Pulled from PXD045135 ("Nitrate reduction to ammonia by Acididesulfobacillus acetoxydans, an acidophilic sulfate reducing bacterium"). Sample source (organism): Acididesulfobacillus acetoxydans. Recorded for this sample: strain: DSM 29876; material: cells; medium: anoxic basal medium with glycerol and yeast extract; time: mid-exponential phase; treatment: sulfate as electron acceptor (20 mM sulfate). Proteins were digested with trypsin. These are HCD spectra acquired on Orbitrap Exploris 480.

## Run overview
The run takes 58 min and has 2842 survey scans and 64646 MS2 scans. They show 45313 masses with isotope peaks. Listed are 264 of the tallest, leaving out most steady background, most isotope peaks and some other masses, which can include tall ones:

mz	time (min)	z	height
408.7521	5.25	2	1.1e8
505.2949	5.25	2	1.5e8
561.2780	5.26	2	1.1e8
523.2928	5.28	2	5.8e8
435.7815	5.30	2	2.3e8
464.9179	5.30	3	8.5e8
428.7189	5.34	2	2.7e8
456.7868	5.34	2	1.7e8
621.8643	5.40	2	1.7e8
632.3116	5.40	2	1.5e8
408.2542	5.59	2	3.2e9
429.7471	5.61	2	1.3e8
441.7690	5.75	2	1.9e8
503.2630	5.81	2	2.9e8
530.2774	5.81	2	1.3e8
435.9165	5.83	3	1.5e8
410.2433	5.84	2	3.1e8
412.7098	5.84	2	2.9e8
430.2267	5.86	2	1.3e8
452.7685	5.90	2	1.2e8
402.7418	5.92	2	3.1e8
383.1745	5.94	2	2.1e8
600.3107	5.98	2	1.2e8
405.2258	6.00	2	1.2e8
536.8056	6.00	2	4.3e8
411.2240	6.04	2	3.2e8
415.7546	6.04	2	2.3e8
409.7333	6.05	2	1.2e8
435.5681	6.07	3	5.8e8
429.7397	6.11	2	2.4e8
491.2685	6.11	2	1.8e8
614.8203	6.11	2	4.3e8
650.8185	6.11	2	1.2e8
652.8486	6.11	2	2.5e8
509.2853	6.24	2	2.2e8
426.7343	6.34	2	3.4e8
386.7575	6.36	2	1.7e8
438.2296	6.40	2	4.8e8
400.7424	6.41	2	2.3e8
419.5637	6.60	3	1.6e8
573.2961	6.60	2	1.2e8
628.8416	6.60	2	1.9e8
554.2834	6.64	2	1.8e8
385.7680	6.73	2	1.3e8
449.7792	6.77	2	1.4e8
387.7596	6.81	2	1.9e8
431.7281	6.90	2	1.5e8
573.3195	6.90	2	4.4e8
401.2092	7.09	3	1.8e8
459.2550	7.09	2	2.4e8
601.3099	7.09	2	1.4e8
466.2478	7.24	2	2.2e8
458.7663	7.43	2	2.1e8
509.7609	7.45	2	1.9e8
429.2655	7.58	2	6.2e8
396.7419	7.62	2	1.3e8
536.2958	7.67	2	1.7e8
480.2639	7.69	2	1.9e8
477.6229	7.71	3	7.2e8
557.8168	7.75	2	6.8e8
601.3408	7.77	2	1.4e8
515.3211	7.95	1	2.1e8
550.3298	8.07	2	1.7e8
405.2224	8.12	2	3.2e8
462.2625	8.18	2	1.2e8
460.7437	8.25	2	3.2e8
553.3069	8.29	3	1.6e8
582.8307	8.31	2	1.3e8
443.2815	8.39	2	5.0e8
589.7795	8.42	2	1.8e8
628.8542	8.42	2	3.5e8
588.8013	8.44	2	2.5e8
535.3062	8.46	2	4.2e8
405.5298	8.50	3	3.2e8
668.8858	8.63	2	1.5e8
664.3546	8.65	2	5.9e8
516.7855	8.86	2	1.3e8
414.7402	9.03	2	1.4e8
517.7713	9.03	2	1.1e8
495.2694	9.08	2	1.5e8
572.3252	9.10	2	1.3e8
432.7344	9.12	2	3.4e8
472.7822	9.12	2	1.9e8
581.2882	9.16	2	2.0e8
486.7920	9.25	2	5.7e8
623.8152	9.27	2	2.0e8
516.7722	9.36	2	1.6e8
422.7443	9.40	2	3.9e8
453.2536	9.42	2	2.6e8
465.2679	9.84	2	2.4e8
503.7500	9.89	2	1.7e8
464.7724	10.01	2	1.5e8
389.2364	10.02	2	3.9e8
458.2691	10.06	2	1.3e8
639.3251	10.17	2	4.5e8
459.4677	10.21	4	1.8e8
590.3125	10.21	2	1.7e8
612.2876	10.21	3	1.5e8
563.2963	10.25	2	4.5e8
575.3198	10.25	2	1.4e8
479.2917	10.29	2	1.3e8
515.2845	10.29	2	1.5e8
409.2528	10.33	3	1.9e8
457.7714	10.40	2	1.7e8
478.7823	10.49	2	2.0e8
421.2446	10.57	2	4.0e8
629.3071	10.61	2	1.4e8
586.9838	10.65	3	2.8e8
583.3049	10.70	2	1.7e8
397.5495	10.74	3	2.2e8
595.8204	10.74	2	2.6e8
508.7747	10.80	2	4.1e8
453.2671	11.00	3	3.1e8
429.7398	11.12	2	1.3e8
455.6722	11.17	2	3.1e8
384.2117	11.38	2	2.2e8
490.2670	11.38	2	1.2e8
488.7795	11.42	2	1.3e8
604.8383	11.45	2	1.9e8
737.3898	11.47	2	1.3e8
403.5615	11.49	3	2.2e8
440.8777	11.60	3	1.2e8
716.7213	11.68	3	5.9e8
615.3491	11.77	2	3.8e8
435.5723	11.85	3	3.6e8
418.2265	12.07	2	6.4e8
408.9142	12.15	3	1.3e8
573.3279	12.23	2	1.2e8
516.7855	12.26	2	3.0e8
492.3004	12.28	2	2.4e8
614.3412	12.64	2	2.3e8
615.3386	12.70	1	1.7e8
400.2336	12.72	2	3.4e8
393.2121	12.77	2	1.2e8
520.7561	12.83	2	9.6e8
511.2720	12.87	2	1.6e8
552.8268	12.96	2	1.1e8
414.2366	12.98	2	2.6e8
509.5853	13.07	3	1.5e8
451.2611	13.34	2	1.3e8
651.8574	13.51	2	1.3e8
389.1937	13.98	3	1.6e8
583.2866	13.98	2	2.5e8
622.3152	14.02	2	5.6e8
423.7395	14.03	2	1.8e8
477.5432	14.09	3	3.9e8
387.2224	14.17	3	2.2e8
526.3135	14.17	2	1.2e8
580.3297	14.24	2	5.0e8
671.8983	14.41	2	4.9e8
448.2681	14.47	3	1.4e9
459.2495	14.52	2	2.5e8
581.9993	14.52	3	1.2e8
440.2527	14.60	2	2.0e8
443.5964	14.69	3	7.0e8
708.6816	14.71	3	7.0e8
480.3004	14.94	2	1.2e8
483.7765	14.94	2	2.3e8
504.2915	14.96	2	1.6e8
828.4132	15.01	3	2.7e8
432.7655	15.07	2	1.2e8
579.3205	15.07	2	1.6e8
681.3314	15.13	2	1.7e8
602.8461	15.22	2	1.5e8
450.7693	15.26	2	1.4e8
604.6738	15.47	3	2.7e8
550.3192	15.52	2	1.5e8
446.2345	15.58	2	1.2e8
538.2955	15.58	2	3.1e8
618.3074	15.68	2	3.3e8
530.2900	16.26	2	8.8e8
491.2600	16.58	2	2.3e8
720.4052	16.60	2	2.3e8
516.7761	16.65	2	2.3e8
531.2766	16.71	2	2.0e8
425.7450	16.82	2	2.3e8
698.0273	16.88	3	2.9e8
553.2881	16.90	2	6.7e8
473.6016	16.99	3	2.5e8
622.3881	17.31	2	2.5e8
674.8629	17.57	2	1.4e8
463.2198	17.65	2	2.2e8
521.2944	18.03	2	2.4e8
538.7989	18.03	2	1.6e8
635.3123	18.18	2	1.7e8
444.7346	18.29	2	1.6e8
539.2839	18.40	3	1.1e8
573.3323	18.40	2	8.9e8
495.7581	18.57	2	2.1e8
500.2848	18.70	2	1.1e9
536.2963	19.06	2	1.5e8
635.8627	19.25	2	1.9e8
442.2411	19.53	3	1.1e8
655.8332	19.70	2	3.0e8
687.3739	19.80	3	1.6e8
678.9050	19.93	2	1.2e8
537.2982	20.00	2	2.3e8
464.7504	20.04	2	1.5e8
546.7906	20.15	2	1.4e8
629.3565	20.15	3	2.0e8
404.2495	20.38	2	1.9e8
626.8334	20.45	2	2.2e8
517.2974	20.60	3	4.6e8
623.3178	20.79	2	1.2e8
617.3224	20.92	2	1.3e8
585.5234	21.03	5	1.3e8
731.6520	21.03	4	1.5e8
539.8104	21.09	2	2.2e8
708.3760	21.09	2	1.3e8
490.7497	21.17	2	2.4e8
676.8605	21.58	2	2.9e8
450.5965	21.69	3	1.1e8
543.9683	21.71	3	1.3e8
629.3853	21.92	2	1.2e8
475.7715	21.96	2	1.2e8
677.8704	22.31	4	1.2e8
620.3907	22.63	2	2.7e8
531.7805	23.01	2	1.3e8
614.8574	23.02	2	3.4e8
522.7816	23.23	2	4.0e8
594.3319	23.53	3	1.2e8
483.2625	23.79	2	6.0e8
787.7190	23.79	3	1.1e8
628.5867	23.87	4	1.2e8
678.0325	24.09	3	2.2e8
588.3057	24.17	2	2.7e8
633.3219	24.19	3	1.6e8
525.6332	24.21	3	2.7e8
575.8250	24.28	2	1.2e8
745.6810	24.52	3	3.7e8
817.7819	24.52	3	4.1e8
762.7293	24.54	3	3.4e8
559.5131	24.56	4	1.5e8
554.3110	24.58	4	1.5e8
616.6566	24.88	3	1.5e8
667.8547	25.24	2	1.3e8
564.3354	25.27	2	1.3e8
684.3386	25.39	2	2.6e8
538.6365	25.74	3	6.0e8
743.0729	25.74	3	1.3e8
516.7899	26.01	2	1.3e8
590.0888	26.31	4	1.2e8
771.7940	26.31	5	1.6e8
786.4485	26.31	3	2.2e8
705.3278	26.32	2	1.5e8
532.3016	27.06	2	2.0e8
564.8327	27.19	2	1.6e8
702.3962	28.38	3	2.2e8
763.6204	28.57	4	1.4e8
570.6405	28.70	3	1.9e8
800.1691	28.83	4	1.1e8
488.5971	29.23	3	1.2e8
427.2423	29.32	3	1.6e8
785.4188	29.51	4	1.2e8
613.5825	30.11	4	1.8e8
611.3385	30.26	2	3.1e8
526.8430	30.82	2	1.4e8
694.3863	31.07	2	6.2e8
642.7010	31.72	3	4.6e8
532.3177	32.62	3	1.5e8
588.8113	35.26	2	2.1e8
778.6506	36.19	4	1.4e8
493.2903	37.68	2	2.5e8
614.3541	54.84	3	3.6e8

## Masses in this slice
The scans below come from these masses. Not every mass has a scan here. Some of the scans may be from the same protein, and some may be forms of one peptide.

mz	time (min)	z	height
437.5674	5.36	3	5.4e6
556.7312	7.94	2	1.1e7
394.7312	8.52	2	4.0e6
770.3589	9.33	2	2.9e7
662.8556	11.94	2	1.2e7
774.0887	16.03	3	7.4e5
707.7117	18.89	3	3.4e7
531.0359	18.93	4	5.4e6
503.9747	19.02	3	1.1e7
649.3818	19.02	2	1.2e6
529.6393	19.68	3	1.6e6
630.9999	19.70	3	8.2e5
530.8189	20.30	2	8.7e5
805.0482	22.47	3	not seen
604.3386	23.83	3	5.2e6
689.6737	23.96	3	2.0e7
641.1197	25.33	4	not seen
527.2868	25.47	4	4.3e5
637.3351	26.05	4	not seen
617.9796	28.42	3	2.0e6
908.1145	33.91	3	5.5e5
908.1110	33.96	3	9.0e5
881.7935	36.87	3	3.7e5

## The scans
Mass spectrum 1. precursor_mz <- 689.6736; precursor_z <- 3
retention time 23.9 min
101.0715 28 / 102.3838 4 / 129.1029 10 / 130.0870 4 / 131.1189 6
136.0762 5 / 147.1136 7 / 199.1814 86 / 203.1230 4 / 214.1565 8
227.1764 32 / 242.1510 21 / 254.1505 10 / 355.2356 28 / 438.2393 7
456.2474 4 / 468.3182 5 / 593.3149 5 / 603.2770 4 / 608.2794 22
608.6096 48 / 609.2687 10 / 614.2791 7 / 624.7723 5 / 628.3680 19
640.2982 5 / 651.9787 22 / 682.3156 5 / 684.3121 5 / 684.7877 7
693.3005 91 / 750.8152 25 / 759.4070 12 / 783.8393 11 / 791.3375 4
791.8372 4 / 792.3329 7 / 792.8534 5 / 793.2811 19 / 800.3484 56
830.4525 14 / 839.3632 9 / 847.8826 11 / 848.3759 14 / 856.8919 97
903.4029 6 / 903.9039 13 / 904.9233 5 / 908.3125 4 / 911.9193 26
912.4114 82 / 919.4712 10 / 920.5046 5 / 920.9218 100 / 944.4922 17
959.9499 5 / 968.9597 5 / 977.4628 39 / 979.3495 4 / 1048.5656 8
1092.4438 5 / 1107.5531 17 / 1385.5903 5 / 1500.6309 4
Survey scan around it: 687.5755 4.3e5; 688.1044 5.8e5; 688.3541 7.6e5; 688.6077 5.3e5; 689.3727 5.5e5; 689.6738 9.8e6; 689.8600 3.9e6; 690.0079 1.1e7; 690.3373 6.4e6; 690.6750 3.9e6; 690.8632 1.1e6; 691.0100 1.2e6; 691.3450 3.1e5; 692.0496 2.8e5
Candidate: IIQEARDEGM[Oxidation]LIDATYGR
Assignment confidence: 60%
Matched peaks: 101.0715 is immonium Q; 136.0762 is immonium Y; 199.1814 is a2; 227.1764 is b2; 242.1510 is IQ internal; 355.2356 is b3; 651.9787 is y17^3; 682.3156 is y6; 847.8826 is y15-H2O^2; 848.3759 is y15-NH3^2; 856.8919 is y15^2; 911.9193 is y16-H2O^2; 912.4114 is y16-NH3^2; 920.9218 is y16^2; 968.9597 is y17-NH3^2; 977.4628 is y17^2

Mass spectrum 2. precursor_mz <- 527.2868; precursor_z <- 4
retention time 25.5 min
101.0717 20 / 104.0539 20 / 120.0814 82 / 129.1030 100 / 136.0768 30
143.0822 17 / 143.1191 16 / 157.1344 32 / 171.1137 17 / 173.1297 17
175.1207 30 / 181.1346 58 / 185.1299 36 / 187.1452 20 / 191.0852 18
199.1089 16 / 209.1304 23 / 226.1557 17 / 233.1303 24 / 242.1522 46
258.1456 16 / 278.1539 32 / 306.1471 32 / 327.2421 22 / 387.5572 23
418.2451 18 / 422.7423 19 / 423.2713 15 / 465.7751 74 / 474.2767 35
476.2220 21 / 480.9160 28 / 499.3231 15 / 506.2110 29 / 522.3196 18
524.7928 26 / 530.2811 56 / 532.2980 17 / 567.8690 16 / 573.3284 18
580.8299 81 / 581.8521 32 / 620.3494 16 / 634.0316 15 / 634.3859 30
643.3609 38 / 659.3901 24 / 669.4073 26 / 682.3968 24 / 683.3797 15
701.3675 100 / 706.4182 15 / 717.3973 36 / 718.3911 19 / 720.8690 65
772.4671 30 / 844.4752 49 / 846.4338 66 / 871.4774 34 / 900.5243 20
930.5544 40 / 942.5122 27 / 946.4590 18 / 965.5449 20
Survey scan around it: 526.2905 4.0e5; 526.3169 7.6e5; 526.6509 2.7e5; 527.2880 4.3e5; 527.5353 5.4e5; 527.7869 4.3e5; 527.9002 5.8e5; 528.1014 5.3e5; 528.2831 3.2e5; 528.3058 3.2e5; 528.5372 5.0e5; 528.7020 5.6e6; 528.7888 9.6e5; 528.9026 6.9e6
Candidate: LRMEITSDPYQLDQIKR
Assignment confidence: 99%
Matched peaks: 101.0717 is immonium Q; 104.0539 is immonium M; 136.0768 is immonium Y; 175.1207 is y1; 387.5572 is y9^3; 530.2811 is b4; 532.2980 is y8^2; 580.8299 is y9^2; 643.3609 is b5; 659.3901 is y5; 772.4671 is y6; 900.5243 is y7; 946.4590 is b8

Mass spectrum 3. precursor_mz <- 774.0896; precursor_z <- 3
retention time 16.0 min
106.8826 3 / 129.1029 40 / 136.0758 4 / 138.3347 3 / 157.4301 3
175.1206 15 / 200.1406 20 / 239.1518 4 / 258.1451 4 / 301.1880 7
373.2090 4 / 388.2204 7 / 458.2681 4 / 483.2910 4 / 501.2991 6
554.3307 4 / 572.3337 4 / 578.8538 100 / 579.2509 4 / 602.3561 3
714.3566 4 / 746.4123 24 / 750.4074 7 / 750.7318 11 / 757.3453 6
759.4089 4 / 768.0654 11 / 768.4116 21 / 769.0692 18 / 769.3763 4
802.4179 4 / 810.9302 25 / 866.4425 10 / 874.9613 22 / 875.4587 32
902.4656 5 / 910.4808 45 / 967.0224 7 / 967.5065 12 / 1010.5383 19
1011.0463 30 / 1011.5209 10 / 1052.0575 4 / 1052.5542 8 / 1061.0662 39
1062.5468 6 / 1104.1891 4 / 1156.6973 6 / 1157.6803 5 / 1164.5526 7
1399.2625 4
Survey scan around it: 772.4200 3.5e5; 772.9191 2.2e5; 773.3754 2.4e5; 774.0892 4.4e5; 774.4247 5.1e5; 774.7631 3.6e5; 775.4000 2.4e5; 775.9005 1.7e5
Candidate: AKTSLAQEGYDPVYGARPLKR
Assignment confidence: 90%
Matched peaks: 136.0758 is immonium Y; 175.1206 is y1; 200.1406 is b2; 301.1880 is b3; 373.2090 is TSLA internal; 388.2204 is b4; 483.2910 is b5-H2O; 501.2991 is b5; 554.3307 is b6-H2O; 578.8538 is y10^2; 746.4123 is y13^2; 750.4074 is y20^3; 768.4116 is p-NH3^3; 802.4179 is y14-NH3^2; 810.9302 is y14^2; 866.4425 is y15-NH3^2; 874.9613 is y15^2; 875.4587 is y15^2 isotope; 910.4808 is y16^2; 967.0224 is y17^2; 1010.5383 is y18^2; 1011.0463 is y18^2 isotope; 1052.0575 is y19-H2O^2; 1052.5542 is y19-NH3^2; 1061.0662 is y19^2; 1156.6973 is y10; 1164.5526 is b11

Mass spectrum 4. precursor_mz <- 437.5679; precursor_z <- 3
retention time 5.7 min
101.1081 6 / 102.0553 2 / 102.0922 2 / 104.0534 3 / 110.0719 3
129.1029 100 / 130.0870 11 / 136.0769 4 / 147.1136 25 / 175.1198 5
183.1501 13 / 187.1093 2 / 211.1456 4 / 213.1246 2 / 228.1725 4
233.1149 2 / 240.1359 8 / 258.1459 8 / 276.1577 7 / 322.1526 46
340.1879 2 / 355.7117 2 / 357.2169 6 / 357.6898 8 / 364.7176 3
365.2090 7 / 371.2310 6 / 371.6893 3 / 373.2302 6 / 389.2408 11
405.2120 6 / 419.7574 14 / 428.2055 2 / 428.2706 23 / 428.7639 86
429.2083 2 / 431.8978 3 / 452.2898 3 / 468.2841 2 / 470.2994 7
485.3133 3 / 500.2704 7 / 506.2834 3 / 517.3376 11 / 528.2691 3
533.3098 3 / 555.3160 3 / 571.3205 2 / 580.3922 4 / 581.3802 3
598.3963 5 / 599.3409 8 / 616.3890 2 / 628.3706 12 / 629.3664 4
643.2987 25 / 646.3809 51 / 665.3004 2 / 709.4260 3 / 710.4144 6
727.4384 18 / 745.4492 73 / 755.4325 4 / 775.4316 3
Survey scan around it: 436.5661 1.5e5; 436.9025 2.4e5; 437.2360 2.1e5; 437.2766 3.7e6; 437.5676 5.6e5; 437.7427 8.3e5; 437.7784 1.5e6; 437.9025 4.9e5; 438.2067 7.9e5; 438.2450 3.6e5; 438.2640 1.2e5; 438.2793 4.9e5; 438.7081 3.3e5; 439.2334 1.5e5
Candidate: ANNHVEIKTER
Assignment confidence: 90%
Matched peaks: 101.1081 is immonium K; 102.0553 is immonium E; 110.0719 is immonium H; 175.1198 is y1; 258.1459 is y4-H2O^2; 405.2120 is y3; 431.8978 is p-NH3^3; 506.2834 is y8^2; 533.3098 is y4; 628.3706 is y5-H2O; 629.3664 is y5-NH3; 646.3809 is y5; 665.3004 is b6; 775.4316 is y6

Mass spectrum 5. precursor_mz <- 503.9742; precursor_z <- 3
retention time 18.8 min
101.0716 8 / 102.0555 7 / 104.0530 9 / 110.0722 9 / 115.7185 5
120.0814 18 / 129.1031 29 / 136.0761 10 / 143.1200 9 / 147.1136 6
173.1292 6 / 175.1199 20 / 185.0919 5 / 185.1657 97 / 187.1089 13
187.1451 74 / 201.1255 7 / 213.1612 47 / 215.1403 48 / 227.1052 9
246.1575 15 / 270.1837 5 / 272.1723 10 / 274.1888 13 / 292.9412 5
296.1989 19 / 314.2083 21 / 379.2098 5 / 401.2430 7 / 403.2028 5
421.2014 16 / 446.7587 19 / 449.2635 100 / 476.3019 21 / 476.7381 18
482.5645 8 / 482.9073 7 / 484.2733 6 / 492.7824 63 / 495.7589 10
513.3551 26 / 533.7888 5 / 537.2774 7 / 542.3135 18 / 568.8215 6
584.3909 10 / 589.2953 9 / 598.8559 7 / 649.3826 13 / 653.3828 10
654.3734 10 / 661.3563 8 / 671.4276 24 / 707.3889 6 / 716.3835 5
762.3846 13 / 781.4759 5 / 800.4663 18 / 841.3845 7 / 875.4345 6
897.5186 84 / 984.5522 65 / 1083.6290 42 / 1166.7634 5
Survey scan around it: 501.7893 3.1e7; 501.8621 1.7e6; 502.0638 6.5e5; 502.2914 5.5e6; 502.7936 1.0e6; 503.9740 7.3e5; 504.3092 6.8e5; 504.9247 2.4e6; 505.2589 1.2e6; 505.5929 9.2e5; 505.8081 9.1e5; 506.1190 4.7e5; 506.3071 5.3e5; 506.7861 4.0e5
Candidate: IVTIVSPESAPIKR
Assignment confidence: 99%
Matched peaks: 102.0555 is immonium E; 173.1292 is VT-CO internal; 175.1199 is y1; 185.0919 is SP internal; 185.1657 is a2; 187.1089 is VS internal; 187.1451 is TI-CO internal; 201.1255 is VT internal; 213.1612 is b2; 215.1403 is TI internal; 227.1052 is PE internal; 296.1989 is b3-H2O; 314.2083 is b3; 401.2430 is TIVS internal; 449.2635 is y8^2; 492.7824 is y9^2; 513.3551 is y4; 542.3135 is y10^2; 584.3909 is y5; 598.8559 is y11^2; 649.3826 is y12^2; 671.4276 is y6; 800.4663 is y7; 897.5186 is y8; 984.5522 is y9; 1083.6290 is y10

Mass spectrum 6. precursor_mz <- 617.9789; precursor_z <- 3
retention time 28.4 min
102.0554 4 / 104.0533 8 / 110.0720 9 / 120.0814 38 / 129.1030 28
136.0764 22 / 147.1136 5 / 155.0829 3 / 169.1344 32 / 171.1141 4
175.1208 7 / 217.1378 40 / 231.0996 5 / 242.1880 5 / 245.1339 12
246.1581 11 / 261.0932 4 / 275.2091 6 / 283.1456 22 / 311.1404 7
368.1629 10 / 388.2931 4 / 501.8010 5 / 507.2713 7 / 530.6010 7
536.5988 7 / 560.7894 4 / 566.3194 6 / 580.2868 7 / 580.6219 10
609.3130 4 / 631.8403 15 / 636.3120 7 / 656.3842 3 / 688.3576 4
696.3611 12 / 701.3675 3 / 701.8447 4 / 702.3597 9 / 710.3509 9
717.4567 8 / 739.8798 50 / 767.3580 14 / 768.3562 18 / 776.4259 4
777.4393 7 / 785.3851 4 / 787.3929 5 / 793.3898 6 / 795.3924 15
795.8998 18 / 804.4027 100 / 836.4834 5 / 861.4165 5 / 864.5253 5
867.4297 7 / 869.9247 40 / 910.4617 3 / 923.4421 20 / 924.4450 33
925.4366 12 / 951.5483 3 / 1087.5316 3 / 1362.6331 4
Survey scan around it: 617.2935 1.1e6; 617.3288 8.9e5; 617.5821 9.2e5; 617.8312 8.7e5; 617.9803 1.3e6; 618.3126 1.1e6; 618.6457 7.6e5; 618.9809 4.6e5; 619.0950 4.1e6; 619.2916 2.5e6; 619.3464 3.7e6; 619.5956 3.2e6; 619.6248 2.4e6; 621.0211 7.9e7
Candidate: LMESEMEKLVRMEAR
Assignment confidence: 99%
Matched peaks: 102.0554 is immonium E; 104.0533 is immonium M; 175.1208 is y1; 217.1378 is a2; 242.1880 is KL internal; 245.1339 is b2; 246.1581 is y2; 261.0932 is ME internal; 501.8010 is y8^2; 566.3194 is y9^2; 580.2868 is y14^3; 580.6219 is y14^3 isotope; 631.8403 is y10^2; 696.3611 is y11^2; 739.8798 is y12^2; 795.3924 is y13-H2O^2; 795.8998 is y13-NH3^2; 804.4027 is y13^2; 861.4165 is y14-NH3^2; 869.9247 is y14^2
Another precursor seems to contribute: FYGVMEGQFR (2+), giving 311.1404 is b2; 368.1629 is b3; 507.2713 is y4; 636.3120 is y5; 767.3580 is y6; 923.4421 is y8

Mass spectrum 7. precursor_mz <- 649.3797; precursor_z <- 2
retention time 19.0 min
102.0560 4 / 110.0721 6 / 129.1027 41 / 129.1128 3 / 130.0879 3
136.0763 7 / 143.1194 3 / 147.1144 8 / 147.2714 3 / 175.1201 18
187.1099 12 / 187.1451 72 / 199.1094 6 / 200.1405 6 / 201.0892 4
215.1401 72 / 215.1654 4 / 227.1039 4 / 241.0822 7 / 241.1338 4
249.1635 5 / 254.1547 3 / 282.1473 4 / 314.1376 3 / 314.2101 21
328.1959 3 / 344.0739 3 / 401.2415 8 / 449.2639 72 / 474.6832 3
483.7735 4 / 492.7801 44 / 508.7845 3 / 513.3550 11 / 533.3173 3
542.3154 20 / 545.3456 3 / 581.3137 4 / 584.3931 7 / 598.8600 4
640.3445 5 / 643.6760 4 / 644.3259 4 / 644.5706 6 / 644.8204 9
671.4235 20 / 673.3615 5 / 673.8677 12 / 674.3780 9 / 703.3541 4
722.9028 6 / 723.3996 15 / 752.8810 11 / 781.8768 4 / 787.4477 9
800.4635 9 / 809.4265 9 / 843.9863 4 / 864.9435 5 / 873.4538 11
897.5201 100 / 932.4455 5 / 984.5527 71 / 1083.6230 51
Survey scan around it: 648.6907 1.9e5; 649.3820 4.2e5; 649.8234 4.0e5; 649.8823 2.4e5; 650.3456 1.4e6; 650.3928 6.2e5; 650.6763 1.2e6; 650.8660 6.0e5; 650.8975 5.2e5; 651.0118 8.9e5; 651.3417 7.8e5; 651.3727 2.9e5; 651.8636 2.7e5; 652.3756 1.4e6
Against scan 5, the neutral mass is about 212.16 Da lighter. The two peak together, so the shorter may have broken off the longer in the ion source. Shared peaks include scan 5's y7, y8, y8^2, y9, y9^2, y10, y10^2 and y11^2.
Candidate: TIVSPESAPIKR
Assignment confidence: 99%
Matched peaks: 102.0560 is immonium E; 129.1128 is immonium R; 175.1201 is y1; 187.1099 is VS internal; 187.1451 is a2; 199.1094 is PE-CO internal; 215.1401 is b2; 227.1039 is PE internal; 314.1376 is SPE internal; 314.2101 is b3; 401.2415 is b4; 449.2639 is y8^2; 483.7735 is y9-H2O^2; 492.7801 is y9^2; 513.3550 is y4; 542.3154 is y10^2; 584.3931 is y5; 598.8600 is y11^2; 671.4235 is y6; 800.4635 is y7; 897.5201 is y8; 984.5527 is y9; 1083.6230 is y10

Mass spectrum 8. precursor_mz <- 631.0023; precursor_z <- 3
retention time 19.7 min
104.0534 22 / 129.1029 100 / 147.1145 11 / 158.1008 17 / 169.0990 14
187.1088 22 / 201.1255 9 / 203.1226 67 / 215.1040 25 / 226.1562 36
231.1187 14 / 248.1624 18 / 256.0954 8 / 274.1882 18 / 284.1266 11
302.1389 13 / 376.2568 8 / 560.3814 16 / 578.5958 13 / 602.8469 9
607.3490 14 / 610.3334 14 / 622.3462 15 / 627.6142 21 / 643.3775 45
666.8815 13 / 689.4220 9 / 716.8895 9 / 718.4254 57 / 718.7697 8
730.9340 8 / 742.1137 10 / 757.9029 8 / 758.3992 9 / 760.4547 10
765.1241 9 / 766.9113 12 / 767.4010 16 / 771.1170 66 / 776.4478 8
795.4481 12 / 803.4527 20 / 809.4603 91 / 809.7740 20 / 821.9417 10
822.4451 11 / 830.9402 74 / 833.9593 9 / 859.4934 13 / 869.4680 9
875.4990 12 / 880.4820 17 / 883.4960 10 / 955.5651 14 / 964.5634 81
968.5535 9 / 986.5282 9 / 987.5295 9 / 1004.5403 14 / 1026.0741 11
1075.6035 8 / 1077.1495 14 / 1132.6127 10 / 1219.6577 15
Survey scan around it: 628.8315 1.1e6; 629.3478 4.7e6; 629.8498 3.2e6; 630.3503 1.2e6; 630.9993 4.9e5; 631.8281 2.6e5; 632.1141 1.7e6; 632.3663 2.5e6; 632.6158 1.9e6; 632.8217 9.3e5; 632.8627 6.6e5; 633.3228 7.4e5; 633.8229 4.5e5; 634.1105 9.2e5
Candidate: MVGATTLDEYRKHIEK
Assignment confidence: 90%
Matched peaks: 104.0534 is immonium M; 129.1029 is y1-H2O; 147.1145 is y1; 203.1226 is a2; 231.1187 is b2; 757.9029 is y12-H2O^2; 758.3992 is y12-NH3^2; 766.9113 is y12^2; 821.9417 is y14-H2O^2; 822.4451 is y14-H2O^2 isotope; 830.9402 is y14^2; 880.4820 is y15^2; 955.5651 is y7-H2O

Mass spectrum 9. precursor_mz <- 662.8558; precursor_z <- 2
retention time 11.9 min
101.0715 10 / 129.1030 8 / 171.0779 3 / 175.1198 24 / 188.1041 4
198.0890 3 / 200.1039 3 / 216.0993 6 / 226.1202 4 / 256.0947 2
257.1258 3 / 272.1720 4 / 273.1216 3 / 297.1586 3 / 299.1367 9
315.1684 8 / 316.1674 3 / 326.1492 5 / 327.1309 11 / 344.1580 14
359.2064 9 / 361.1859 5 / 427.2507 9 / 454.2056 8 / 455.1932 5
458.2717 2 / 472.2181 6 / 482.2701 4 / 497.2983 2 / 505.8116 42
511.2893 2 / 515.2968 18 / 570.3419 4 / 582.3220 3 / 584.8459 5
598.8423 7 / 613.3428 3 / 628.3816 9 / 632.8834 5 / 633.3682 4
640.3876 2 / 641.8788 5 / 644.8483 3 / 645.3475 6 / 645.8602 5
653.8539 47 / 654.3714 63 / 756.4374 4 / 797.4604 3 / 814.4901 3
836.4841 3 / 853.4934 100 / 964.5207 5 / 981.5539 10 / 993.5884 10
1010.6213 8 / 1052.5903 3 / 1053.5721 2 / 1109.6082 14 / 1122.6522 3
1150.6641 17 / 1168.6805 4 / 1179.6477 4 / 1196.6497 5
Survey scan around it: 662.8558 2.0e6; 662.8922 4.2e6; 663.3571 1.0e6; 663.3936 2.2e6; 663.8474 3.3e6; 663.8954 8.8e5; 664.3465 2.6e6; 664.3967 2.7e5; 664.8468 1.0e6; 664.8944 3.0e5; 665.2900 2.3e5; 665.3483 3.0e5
Candidate: QSGAQPQLGVSPR
Assignment confidence: 99%
Matched peaks: 101.0715 is a1; 175.1198 is y1; 188.1041 is a2; 198.0890 is b2-H2O; 200.1039 is AQ internal; 216.0993 is b2; 226.1202 is QP internal; 256.0947 is b3-NH3; 257.1258 is GAQ internal; 272.1720 is y2; 273.1216 is b3; 297.1586 is AQP internal; 326.1492 is b4-H2O; 327.1309 is b4-NH3; 344.1580 is b4; 359.2064 is y3; 427.2507 is y8^2; 454.2056 is b5-H2O; 455.1932 is b5-NH3; 458.2717 is y4; 472.2181 is b5; 482.2701 is y9-H2O^2; 515.2968 is y5; 628.3816 is y6; 653.8539 is p-H2O^2; 756.4374 is y7; 853.4934 is y8; 964.5207 is y9-NH3; 981.5539 is y9; 1052.5903 is y10; 1109.6082 is y11; 1196.6497 is y12
Another precursor seems to contribute: KGEPVAIGRLER (2+), giving 315.1684 is b3; 511.2893 is b5; 814.4901 is y7; 1010.6213 is y9; 1150.6641 is b11

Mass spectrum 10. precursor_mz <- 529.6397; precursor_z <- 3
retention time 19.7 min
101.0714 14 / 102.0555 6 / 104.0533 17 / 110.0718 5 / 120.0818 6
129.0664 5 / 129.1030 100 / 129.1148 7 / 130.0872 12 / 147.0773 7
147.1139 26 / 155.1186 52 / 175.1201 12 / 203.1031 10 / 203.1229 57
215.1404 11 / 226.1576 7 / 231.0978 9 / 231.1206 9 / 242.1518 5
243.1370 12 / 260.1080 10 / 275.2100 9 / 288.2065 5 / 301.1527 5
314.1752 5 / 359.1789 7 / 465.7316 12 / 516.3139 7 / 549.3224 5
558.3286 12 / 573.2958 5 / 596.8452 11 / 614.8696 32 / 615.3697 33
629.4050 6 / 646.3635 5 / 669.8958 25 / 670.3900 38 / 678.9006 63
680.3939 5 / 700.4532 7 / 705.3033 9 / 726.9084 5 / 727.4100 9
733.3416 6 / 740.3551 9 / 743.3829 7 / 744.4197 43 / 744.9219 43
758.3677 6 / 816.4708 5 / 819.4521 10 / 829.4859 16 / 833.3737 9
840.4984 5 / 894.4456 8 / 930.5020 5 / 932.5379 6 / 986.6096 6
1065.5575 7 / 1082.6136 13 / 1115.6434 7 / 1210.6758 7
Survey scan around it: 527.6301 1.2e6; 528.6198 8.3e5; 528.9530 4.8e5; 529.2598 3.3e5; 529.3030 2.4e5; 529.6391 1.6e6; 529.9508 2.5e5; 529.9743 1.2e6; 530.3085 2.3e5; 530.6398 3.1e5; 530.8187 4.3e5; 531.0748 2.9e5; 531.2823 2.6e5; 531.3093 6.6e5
Candidate: VMQLEIEREALKK
Assignment confidence: 99%
Matched peaks: 101.0714 is immonium Q; 102.0555 is immonium E; 104.0533 is immonium M; 129.1030 is y1-H2O; 129.1148 is immonium R; 130.0872 is y1-NH3; 147.1139 is y1; 203.1229 is a2; 231.1206 is b2; 275.2100 is y2; 314.1752 is EAL internal; 359.1789 is b3; 549.3224 is y9-H2O^2; 558.3286 is y9^2; 614.8696 is y10^2; 615.3697 is y10^2 isotope; 669.8958 is y11-H2O^2; 670.3900 is y11-NH3^2; 678.9006 is y11^2; 744.4197 is y12^2; 744.9219 is y12^2 isotope; 986.6096 is y8; 1115.6434 is y9

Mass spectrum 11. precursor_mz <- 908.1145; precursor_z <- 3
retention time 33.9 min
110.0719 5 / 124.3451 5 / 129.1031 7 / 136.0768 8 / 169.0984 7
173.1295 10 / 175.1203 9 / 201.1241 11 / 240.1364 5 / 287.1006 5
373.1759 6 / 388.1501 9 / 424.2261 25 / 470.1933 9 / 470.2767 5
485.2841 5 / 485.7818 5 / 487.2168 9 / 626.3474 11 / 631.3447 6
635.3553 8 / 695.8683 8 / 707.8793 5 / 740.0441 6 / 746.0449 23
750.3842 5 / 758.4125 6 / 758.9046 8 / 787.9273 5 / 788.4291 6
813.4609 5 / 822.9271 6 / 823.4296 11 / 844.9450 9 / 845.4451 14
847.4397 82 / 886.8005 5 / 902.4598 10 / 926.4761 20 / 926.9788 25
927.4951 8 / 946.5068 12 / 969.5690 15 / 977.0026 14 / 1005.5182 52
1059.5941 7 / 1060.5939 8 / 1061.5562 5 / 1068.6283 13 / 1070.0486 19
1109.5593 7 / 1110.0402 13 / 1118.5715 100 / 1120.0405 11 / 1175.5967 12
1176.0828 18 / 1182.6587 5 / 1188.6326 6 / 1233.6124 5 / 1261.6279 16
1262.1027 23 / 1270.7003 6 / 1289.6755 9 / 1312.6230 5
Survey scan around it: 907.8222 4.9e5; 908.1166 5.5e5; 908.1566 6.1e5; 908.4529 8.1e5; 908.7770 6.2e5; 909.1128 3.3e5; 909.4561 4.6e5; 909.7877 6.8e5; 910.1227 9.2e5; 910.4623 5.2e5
Candidate: VTGDNPEGTYNALEQYGRNLVGQAR
Assignment confidence: 99%
Matched peaks: 136.0768 is immonium Y; 173.1295 is a2; 175.1203 is y1; 201.1241 is b2; 240.1364 is b3-H2O; 287.1006 is GDN internal; 373.1759 is b4; 388.1501 is TGDN internal; 470.1933 is b5-NH3; 485.7818 is y9^2; 487.2168 is b5; 631.3447 is y11^2; 695.8683 is y12^2; 787.9273 is y14^2; 788.4291 is y14^2 isotope; 844.9450 is y15^2; 845.4451 is y15^2 isotope; 926.4761 is y16^2; 926.9788 is y16^2 isotope; 977.0026 is y17^2; 1005.5182 is y18^2; 1070.0486 is y19^2; 1109.5593 is y20-H2O^2; 1110.0402 is y20-NH3^2; 1118.5715 is y20^2; 1175.5967 is y21^2; 1261.6279 is y23^2
Another precursor seems to contribute: EIARPFVGVVNSYTELVPGHMHLR (3+), giving 470.2767 is b4; 750.3842 is y6; 813.4609 is b7; 847.4397 is y7; 946.5068 is y8; 1059.5941 is y9; 1068.6283 is b10; 1188.6326 is y10

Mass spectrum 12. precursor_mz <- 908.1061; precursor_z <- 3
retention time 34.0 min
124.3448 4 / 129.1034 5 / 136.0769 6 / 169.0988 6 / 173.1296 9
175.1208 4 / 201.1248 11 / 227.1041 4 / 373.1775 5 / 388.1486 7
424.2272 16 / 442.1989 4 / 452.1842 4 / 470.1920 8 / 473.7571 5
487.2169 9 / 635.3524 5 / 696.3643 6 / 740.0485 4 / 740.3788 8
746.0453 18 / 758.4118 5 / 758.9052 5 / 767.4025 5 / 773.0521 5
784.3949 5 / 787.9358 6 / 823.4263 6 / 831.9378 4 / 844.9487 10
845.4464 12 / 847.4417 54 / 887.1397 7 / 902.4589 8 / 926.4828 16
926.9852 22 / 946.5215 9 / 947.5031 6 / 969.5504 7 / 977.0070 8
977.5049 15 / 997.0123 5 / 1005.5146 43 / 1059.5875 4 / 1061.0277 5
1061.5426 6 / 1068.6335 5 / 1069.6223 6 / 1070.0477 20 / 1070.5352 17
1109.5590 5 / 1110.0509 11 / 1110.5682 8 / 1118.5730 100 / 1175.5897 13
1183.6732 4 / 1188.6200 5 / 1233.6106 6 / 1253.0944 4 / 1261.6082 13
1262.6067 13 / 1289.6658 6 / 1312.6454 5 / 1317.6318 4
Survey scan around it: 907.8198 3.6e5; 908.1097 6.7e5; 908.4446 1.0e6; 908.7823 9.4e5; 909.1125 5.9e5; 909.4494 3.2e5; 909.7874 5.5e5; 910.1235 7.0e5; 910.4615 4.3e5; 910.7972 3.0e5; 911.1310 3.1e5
The same precursor as scan 11 and at about the same time. The peaks in common include scan 11's y15^2, y16^2, y17^2, y18^2, y19^2, y20^2, y21^2 and y23^2.
Candidate: VTGDNPEGTYNALEQYGRNLVGQAR
Assignment confidence: 90%
Matched peaks: 136.0769 is immonium Y; 173.1296 is a2; 175.1208 is y1; 201.1248 is b2; 227.1041 is PE internal; 373.1775 is b4; 388.1486 is TGDN internal; 470.1920 is b5-NH3; 487.2169 is b5; 787.9358 is y14^2; 844.9487 is y15^2; 845.4464 is y15^2 isotope; 902.4589 is p-NH3^3; 926.4828 is y16^2; 926.9852 is y16^2 isotope; 977.0070 is y17^2; 977.5049 is y17^2 isotope; 997.0123 is y18-NH3^2; 1005.5146 is y18^2; 1061.0277 is y19-H2O^2; 1061.5426 is y19-NH3^2; 1070.0477 is y19^2; 1109.5590 is y20-H2O^2; 1110.0509 is y20-NH3^2; 1118.5730 is y20^2; 1175.5897 is y21^2; 1253.0944 is y23-NH3^2; 1261.6082 is y23^2

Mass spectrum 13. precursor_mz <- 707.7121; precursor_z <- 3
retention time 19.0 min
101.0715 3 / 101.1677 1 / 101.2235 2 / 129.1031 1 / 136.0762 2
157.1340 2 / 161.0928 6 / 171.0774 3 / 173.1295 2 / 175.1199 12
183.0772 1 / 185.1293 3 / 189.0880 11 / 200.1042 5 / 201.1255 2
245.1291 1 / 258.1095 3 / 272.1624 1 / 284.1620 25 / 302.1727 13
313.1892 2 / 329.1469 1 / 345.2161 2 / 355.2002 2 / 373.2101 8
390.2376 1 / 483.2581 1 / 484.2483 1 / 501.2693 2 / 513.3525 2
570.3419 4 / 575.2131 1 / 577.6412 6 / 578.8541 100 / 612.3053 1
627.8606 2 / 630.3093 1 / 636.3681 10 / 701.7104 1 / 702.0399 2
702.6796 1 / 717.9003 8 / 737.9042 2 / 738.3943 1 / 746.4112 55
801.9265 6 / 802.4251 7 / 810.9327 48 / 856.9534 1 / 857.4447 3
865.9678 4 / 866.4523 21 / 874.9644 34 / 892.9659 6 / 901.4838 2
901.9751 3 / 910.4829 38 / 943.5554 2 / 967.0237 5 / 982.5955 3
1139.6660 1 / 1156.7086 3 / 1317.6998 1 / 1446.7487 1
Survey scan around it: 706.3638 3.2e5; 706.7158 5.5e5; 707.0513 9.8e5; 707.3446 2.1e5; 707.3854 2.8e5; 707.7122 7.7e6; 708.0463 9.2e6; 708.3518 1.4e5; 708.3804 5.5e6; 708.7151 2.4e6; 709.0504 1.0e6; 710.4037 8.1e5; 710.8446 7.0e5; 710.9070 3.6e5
Against scan 3, this peptide measures about 199.13 Da lighter. Shared peaks include that scan's y1, y10, y10^2, y13^2, y14^2, y15^2, y16^2 and y17^2. Shifted by that mass: that scan's b4 to 189.0880 (b2 here), b5 to 302.1727 (b3 here).
Candidate: TSLAQEGYDPVYGARPLKR
Assignment confidence: 99%
Matched peaks: 101.0715 is immonium Q; 136.0762 is immonium Y; 157.1340 is LA-CO internal; 161.0928 is a2; 171.0774 is b2-H2O; 173.1295 is SL-CO internal; 175.1199 is y1; 185.1293 is LA internal; 189.0880 is b2; 200.1042 is AQ internal; 201.1255 is SL internal; 258.1095 is QE internal; 272.1624 is SLA internal; 284.1620 is b3-H2O; 302.1727 is b3; 313.1892 is LAQ internal; 329.1469 is AQE internal; 345.2161 is a4; 355.2002 is b4-H2O; 373.2101 is b4; 483.2581 is b5-H2O; 501.2693 is b5; 513.3525 is y4; 570.3419 is y10-NH3^2; 578.8541 is y10^2; 612.3053 is b6-H2O; 627.8606 is y11-NH3^2; 630.3093 is b6; 636.3681 is y11^2; 701.7104 is p-H2O^3; 702.0399 is p-NH3^3; 717.9003 is y12^2; 737.9042 is y13-NH3^2; 746.4112 is y13^2; 801.9265 is y14-H2O^2; 802.4251 is y14-NH3^2; 810.9327 is y14^2; 866.4523 is y15-NH3^2; 874.9644 is y15^2; 901.4838 is y16-H2O^2; 901.9751 is y16-NH3^2; 910.4829 is y16^2; 943.5554 is y8-NH3; 967.0237 is y17^2; 1139.6660 is y10-NH3; 1156.7086 is y10

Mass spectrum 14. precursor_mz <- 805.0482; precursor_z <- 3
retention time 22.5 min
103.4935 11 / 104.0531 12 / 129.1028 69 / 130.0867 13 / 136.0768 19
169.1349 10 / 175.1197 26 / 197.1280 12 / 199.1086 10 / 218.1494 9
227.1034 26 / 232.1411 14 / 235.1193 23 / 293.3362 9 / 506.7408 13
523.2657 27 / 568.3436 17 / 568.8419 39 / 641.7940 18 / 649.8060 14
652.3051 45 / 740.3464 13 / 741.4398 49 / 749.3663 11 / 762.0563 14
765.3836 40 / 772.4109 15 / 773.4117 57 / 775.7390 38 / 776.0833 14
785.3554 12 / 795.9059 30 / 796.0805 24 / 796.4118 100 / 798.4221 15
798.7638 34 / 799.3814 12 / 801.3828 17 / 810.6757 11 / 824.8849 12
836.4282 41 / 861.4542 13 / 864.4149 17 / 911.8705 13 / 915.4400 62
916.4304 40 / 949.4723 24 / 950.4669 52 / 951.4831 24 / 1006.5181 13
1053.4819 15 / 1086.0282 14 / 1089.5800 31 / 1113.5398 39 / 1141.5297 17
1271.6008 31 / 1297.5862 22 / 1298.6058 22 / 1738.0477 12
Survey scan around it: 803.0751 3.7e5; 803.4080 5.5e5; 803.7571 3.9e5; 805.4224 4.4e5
Candidate: GSQRVTGDNPEGTYNALEQYGR picked at isotope +1
Assignment confidence: 99%
Matched peaks: 136.0768 is immonium Y; 175.1197 is y1; 232.1411 is y2; 506.7408 is b10^2; 523.2657 is y4; 641.7940 is b13-NH3^2; 652.3051 is y5; 740.3464 is y13-H2O^2; 749.3663 is y13^2; 765.3836 is y6; 801.3828 is b8; 836.4282 is y7; 915.4400 is b9; 950.4669 is y8; 1113.5398 is y9; 1141.5297 is b11; 1271.6008 is y11

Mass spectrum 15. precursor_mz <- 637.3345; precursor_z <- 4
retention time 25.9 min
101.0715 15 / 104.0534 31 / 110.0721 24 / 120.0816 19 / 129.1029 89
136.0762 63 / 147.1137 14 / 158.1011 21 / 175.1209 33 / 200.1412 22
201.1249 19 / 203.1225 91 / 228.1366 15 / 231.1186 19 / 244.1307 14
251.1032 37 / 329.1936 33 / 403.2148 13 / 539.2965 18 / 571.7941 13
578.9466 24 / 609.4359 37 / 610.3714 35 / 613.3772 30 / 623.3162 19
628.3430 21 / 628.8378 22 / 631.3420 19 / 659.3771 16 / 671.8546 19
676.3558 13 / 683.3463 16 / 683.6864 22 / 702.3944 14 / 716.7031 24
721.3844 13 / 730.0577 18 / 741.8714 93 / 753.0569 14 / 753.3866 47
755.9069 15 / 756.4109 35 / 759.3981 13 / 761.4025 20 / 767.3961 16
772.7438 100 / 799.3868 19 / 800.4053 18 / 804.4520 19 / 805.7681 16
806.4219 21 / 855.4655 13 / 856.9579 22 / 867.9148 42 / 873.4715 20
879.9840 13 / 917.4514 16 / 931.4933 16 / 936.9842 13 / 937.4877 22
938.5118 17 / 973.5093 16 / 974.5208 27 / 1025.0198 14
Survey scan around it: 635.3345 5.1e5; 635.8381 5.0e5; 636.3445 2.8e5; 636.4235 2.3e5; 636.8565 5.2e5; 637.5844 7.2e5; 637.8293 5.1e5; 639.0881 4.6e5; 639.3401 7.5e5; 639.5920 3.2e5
Candidate: MVGATTLDEYRKHIEKDAALER
Assignment confidence: 90%
Matched peaks: 104.0534 is immonium M; 110.0721 is immonium H; 136.0762 is immonium Y; 175.1209 is y1; 203.1225 is a2; 228.1366 is VGA internal; 231.1186 is b2; 683.3463 is b12^2; 730.0577 is y18^3; 772.7438 is y20^3; 805.7681 is y21^3; 931.4933 is y8

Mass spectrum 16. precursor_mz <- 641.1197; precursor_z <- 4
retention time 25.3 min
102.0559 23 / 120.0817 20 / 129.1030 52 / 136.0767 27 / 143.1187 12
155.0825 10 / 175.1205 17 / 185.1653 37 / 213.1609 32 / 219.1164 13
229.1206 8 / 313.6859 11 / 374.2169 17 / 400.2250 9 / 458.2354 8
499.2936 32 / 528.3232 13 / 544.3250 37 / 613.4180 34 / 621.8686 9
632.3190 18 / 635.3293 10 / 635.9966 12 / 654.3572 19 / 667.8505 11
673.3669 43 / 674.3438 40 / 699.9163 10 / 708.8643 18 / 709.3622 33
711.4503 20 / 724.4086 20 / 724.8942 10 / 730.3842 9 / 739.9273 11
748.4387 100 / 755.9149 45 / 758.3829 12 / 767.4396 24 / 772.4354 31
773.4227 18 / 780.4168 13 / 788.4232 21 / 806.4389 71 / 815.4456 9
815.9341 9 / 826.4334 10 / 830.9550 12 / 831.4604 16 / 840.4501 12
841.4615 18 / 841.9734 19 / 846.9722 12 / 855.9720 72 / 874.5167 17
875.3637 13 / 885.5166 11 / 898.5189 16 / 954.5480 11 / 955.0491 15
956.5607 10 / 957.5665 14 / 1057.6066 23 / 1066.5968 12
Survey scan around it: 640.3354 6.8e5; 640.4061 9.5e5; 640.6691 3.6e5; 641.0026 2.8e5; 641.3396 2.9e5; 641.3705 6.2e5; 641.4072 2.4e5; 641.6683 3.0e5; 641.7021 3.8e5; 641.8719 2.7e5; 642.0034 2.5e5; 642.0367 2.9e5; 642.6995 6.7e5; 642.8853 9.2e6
Candidate: TKNNPVLIGEPGVGKTAIVEGLAQR
Assignment confidence: 99%
Matched peaks: 102.0559 is immonium E; 175.1205 is y1; 374.2169 is y3; 458.2354 is b4; 499.2936 is y15^3; 544.3250 is y5; 621.8686 is y12^2; 654.3572 is b6; 673.3669 is y6; 699.9163 is y14^2; 739.9273 is y15-NH3^2; 748.4387 is y15^2; 767.4396 is b7; 772.4354 is y7; 841.4615 is y17^2; 885.5166 is y8; 954.5480 is y19^2; 955.0491 is y19^2 isotope; 956.5607 is y9; 1057.6066 is y10; 1066.5968 is b10

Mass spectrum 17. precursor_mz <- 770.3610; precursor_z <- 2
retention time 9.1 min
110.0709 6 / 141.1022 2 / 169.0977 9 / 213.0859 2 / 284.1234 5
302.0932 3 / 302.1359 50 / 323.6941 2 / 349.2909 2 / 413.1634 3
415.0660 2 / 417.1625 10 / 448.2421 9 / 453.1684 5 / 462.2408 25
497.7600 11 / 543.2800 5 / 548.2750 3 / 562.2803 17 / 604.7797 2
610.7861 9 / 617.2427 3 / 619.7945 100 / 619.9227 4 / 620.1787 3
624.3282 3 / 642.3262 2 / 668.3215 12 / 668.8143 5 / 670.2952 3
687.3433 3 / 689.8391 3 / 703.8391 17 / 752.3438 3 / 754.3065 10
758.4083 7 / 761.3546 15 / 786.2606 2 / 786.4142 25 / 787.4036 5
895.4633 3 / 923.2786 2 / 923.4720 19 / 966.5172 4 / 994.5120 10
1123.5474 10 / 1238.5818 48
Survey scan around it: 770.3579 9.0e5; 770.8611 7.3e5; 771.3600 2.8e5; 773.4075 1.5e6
Candidate: LSARDSGVHAEDPAD
Assignment confidence: 99%
Matched peaks: 110.0709 is immonium H; 141.1022 is PA-CO internal; 169.0977 is PA internal; 213.0859 is DP internal; 284.1234 is y3-H2O; 302.1359 is y3; 417.1625 is y4; 462.2408 is b9^2; 497.7600 is b10^2; 562.2803 is b11^2; 610.7861 is b12-H2O^2; 617.2427 is y6; 619.7945 is b12^2; 668.3215 is b13^2; 670.2952 is y13^2; 687.3433 is b7; 703.8391 is b14^2; 754.3065 is y7; 761.3546 is p-H2O^2; 786.4142 is b8; 923.4720 is b9; 966.5172 is a10; 994.5120 is b10; 1123.5474 is b11; 1238.5818 is b12

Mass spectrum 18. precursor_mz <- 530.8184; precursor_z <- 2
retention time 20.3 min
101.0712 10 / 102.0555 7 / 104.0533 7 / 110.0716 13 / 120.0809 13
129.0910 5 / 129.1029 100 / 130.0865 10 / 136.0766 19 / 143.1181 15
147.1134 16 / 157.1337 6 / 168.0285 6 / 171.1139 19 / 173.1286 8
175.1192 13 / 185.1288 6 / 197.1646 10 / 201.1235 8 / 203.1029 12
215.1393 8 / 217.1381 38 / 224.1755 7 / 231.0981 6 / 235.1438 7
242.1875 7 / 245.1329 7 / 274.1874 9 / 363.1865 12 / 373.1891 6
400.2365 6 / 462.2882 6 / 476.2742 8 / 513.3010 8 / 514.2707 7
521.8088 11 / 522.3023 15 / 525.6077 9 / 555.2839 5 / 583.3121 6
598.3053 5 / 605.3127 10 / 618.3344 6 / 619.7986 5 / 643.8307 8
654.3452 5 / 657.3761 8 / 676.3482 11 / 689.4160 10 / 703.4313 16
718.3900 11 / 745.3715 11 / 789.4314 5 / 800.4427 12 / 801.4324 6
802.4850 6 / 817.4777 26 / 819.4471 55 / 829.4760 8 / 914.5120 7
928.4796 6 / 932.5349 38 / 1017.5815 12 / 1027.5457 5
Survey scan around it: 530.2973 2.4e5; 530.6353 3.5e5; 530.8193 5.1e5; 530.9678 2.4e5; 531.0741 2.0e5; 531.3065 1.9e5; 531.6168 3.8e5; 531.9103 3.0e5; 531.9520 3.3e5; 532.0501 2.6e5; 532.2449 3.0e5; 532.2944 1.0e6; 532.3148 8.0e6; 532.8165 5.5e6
Candidate: KLTLELSEK
Assignment confidence: 99%
Matched peaks: 102.0555 is immonium E; 129.1029 is y1-H2O; 130.0865 is y1-NH3; 147.1134 is y1; 224.1755 is b2-H2O; 242.1875 is b2; 363.1865 is y3; 476.2742 is y4; 521.8088 is p-H2O^2; 522.3023 is p-NH3^2; 605.3127 is y5; 718.3900 is y6; 801.4324 is y7-H2O; 819.4471 is y7; 914.5120 is b8; 932.5349 is y8

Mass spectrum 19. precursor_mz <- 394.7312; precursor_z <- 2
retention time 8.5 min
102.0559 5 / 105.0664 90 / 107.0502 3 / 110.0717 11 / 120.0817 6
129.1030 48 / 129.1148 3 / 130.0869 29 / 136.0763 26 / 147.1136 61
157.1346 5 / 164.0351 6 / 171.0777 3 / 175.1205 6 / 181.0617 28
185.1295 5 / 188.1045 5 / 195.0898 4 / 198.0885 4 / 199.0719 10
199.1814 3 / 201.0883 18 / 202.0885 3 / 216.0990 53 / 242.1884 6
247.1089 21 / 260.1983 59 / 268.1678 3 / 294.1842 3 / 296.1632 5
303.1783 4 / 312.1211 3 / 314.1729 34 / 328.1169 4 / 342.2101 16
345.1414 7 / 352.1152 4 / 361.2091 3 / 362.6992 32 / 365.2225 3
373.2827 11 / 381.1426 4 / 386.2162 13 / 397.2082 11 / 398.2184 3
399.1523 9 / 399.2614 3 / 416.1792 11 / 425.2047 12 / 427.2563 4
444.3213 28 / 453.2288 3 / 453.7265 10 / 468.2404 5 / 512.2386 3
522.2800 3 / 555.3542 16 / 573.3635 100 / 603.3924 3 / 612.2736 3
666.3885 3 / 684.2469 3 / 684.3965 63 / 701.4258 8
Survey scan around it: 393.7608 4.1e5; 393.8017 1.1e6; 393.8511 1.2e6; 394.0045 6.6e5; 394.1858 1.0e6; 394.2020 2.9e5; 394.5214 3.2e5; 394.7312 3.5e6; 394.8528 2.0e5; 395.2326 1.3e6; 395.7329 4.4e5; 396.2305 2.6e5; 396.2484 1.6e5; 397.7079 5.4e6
Candidate: SQEAIIK
Assignment confidence: 99%
Matched peaks: 102.0559 is immonium E; 129.1030 is y1-H2O; 130.0869 is y1-NH3; 147.1136 is y1; 157.1346 is AI-CO internal; 185.1295 is AI internal; 188.1045 is a2; 198.0885 is b2-H2O; 199.0719 is b2-NH3; 201.0883 is EA internal; 216.0990 is b2; 242.1884 is y2-H2O; 260.1983 is y2; 296.1632 is EAI-H2O internal; 314.1729 is EAI internal; 328.1169 is b3-NH3; 342.2101 is y6-H2O^2; 345.1414 is b3; 373.2827 is y3; 386.2162 is p-NH3^2; 399.1523 is b4-NH3; 416.1792 is b4; 427.2563 is EAII internal; 444.3213 is y4; 512.2386 is b5-NH3; 555.3542 is y5-H2O; 573.3635 is y5; 684.3965 is y6-NH3; 701.4258 is y6

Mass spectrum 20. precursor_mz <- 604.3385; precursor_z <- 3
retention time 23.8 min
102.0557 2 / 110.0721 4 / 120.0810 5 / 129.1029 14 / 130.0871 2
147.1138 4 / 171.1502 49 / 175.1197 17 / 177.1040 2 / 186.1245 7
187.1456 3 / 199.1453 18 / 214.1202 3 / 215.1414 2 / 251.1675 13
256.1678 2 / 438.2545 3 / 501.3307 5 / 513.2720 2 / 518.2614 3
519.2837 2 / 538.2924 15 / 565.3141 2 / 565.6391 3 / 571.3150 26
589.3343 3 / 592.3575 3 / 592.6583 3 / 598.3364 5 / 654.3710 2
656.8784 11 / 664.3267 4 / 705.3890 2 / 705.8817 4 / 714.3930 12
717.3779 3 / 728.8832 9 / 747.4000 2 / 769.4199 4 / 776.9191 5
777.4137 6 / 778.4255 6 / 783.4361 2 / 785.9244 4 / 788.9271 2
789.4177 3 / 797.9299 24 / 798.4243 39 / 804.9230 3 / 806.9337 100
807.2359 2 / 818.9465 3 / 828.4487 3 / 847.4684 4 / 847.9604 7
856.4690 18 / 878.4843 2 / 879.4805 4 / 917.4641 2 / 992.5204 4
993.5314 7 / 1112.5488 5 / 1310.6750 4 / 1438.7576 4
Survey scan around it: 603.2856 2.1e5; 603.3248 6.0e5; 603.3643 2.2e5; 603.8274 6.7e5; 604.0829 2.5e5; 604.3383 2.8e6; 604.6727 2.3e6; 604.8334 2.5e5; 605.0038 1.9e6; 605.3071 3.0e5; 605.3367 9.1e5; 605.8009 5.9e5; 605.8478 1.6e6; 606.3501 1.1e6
Candidate: VVGQDEAVRAVADAVRR
Assignment confidence: 99%
Matched peaks: 102.0557 is immonium E; 171.1502 is a2; 175.1197 is y1; 199.1453 is b2; 251.1675 is y4^2; 256.1678 is b3; 501.3307 is y4; 513.2720 is b10^2; 519.2837 is y14^3; 538.2924 is y15^3; 571.3150 is y16^3; 592.3575 is y11^2; 656.8784 is y12^2; 705.3890 is y13-H2O^2; 705.8817 is y13-NH3^2; 714.3930 is y13^2; 769.4199 is y14-H2O^2; 778.4255 is y14^2; 797.9299 is y15-H2O^2; 798.4243 is y15-NH3^2; 806.9337 is y15^2; 818.9465 is b16^2; 847.4684 is y16-H2O^2; 847.9604 is y16-NH3^2; 856.4690 is y16^2; 1310.6750 is b13

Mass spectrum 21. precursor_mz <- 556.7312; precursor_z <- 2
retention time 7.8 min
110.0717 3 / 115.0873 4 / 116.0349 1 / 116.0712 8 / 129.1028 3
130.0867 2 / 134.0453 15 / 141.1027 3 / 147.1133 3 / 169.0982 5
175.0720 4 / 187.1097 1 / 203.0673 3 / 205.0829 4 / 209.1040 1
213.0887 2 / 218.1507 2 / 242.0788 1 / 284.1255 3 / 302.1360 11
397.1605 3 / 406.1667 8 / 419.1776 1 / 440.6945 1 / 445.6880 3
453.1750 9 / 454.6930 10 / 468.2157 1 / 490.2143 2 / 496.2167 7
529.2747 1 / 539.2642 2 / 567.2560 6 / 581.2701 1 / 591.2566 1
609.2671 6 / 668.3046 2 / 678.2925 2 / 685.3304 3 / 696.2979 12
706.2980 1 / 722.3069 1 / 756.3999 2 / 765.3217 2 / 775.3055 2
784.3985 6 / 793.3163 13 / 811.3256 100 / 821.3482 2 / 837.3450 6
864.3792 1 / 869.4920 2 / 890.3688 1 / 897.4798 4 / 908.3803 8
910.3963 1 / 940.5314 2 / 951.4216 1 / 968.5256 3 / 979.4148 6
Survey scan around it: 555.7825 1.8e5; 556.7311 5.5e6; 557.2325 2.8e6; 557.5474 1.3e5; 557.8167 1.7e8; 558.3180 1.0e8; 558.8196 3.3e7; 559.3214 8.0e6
Compared with scan 17, this peptide measures about 427.26 Da lighter. Recurring here: scan 17's y3. Moved by the same mass, divided by the ion's charge: scan 17's b9 to 496.2167 (b5 here), b10 to 567.2560 (b6 here), b11 to 696.2979 (b7 here), b12 to 811.3256 (b8 here), b12^2 to 406.1667 (b8^2 here).
Candidate: DSGVHAEDPAD
Assignment confidence: 99%
Matched peaks: 110.0717 is immonium H; 116.0349 is y1-H2O; 134.0453 is y1; 141.1027 is PA-CO internal; 169.0982 is PA internal; 175.0720 is a2; 203.0673 is b2; 205.0829 is y2; 209.1040 is HA internal; 213.0887 is DP internal; 242.0788 is b3-H2O; 284.1255 is y3-H2O; 302.1360 is y3; 397.1605 is b8-H2O^2; 406.1667 is b8^2; 445.6880 is b9-H2O^2; 453.1750 is HAED internal; 454.6930 is b9^2; 490.2143 is b10^2; 496.2167 is b5; 567.2560 is b6; 668.3046 is a7; 678.2925 is b7-H2O; 696.2979 is b7; 793.3163 is b8-H2O; 811.3256 is b8; 890.3688 is b9-H2O; 908.3803 is b9; 910.3963 is y9; 951.4216 is a10; 979.4148 is b10

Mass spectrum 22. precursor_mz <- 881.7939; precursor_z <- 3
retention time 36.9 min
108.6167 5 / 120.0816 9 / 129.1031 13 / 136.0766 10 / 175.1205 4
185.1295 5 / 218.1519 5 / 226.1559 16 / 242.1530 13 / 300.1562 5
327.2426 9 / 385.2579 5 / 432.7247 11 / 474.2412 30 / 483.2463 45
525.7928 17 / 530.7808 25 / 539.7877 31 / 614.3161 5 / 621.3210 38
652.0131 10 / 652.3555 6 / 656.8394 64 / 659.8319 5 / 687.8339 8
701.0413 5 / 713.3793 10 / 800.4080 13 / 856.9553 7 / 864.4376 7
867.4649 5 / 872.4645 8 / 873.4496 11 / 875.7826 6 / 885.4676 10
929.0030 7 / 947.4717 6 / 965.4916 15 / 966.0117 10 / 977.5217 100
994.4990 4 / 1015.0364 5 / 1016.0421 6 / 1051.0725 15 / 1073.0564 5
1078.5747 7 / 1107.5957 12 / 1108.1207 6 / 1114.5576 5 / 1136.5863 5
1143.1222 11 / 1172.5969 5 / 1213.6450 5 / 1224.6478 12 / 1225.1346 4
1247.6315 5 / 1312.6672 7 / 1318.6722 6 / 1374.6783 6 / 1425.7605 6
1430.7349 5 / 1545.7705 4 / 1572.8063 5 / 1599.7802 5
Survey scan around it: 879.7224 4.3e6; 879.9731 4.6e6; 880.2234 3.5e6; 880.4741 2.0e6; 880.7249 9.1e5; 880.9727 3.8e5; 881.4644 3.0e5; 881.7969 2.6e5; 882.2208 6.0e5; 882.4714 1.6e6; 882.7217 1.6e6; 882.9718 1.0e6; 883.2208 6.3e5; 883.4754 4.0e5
Candidate: IEQELANTKEERSALEAQLQGER picked at isotope +1
Assignment confidence: 50%
Matched peaks: 175.1205 is y1; 800.4080 is b14^2; 856.9553 is b15^2; 872.4645 is y15^2; 875.7826 is p-NH3^3; 1136.5863 is y20^2; 1599.7802 is b14

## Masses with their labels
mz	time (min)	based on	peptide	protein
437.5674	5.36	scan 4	ANNHVEIKTER	4Fe-4S ferredoxin-type iron-sulfur binding domain profile (A0A8S0WLE8)
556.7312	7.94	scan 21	DSGVHAEDPAD	Putative regulatory protein DEACI_0134 (A0A8S0WQS7)
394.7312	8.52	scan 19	SQEAIIK	clpB
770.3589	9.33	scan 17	LSARDSGVHAEDPAD	Putative regulatory protein DEACI_0134 (A0A8S0WQS7)
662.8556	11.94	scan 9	QSGAQPQLGVSPR	clpB
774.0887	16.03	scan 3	AKTSLAQEGYDPVYGARPLKR	clpB
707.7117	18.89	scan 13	TSLAQEGYDPVYGARPLKR	clpB
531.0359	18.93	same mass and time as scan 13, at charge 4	TSLAQEGYDPVYGARPLKR	clpB
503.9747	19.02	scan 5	IVTIVSPESAPIKR	Putative regulatory protein DEACI_0134 (A0A8S0WQS7)
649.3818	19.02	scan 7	TIVSPESAPIKR	Putative regulatory protein DEACI_0134 (A0A8S0WQS7)
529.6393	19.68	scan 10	VMQLEIEREALKK	clpB
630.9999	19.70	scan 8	MVGATTLDEYRKHIEK	clpB
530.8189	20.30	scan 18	KLTLELSEK	clpB
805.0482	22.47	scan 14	GSQRVTGDNPEGTYNALEQYGR picked at isotope +1	clpB
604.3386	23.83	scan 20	VVGQDEAVRAVADAVRR	clpB
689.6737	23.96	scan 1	IIQEARDEGM[Oxidation]LIDATYGR (uncertain)	Putative regulatory protein DEACI_0134 (A0A8S0WQS7), if the peptide is right
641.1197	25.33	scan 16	TKNNPVLIGEPGVGKTAIVEGLAQR	clpB
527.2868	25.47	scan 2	LRMEITSDPYQLDQIKR	clpB
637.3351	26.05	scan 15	MVGATTLDEYRKHIEKDAALER	clpB
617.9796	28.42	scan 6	LMESEMEKLVRMEAR	clpB
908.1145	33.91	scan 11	VTGDNPEGTYNALEQYGRNLVGQAR	clpB
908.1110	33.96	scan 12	VTGDNPEGTYNALEQYGRNLVGQAR	clpB
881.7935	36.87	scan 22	IEQELANTKEERSALEAQLQGER picked at isotope +1 (only a guess)	clpB, if the peptide is right

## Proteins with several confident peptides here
- Scans 2, 3, 6, 8, 9, 10, 11, 12, 13, 14, 15, 16, 18, 19 and 20: 14 peptides of Chaperone protein ClpB (clpB, A0A8S0WGE1). These scans cover residues 12-18, 76-88, 148-176, 201-225, 312-333, 403-419, 421-433, 554-568, 573-589 and 794-823 of its 865 residues. Scan 22 may belong here too.
- Scans 5, 7, 17 and 21: 4 peptides of Putative regulatory protein DEACI_0134 (DEACI_0134, A0A8S0WQS7). These scans cover residues 19-32 and 77-91 of its 91 residues. Scan 1 may belong here too.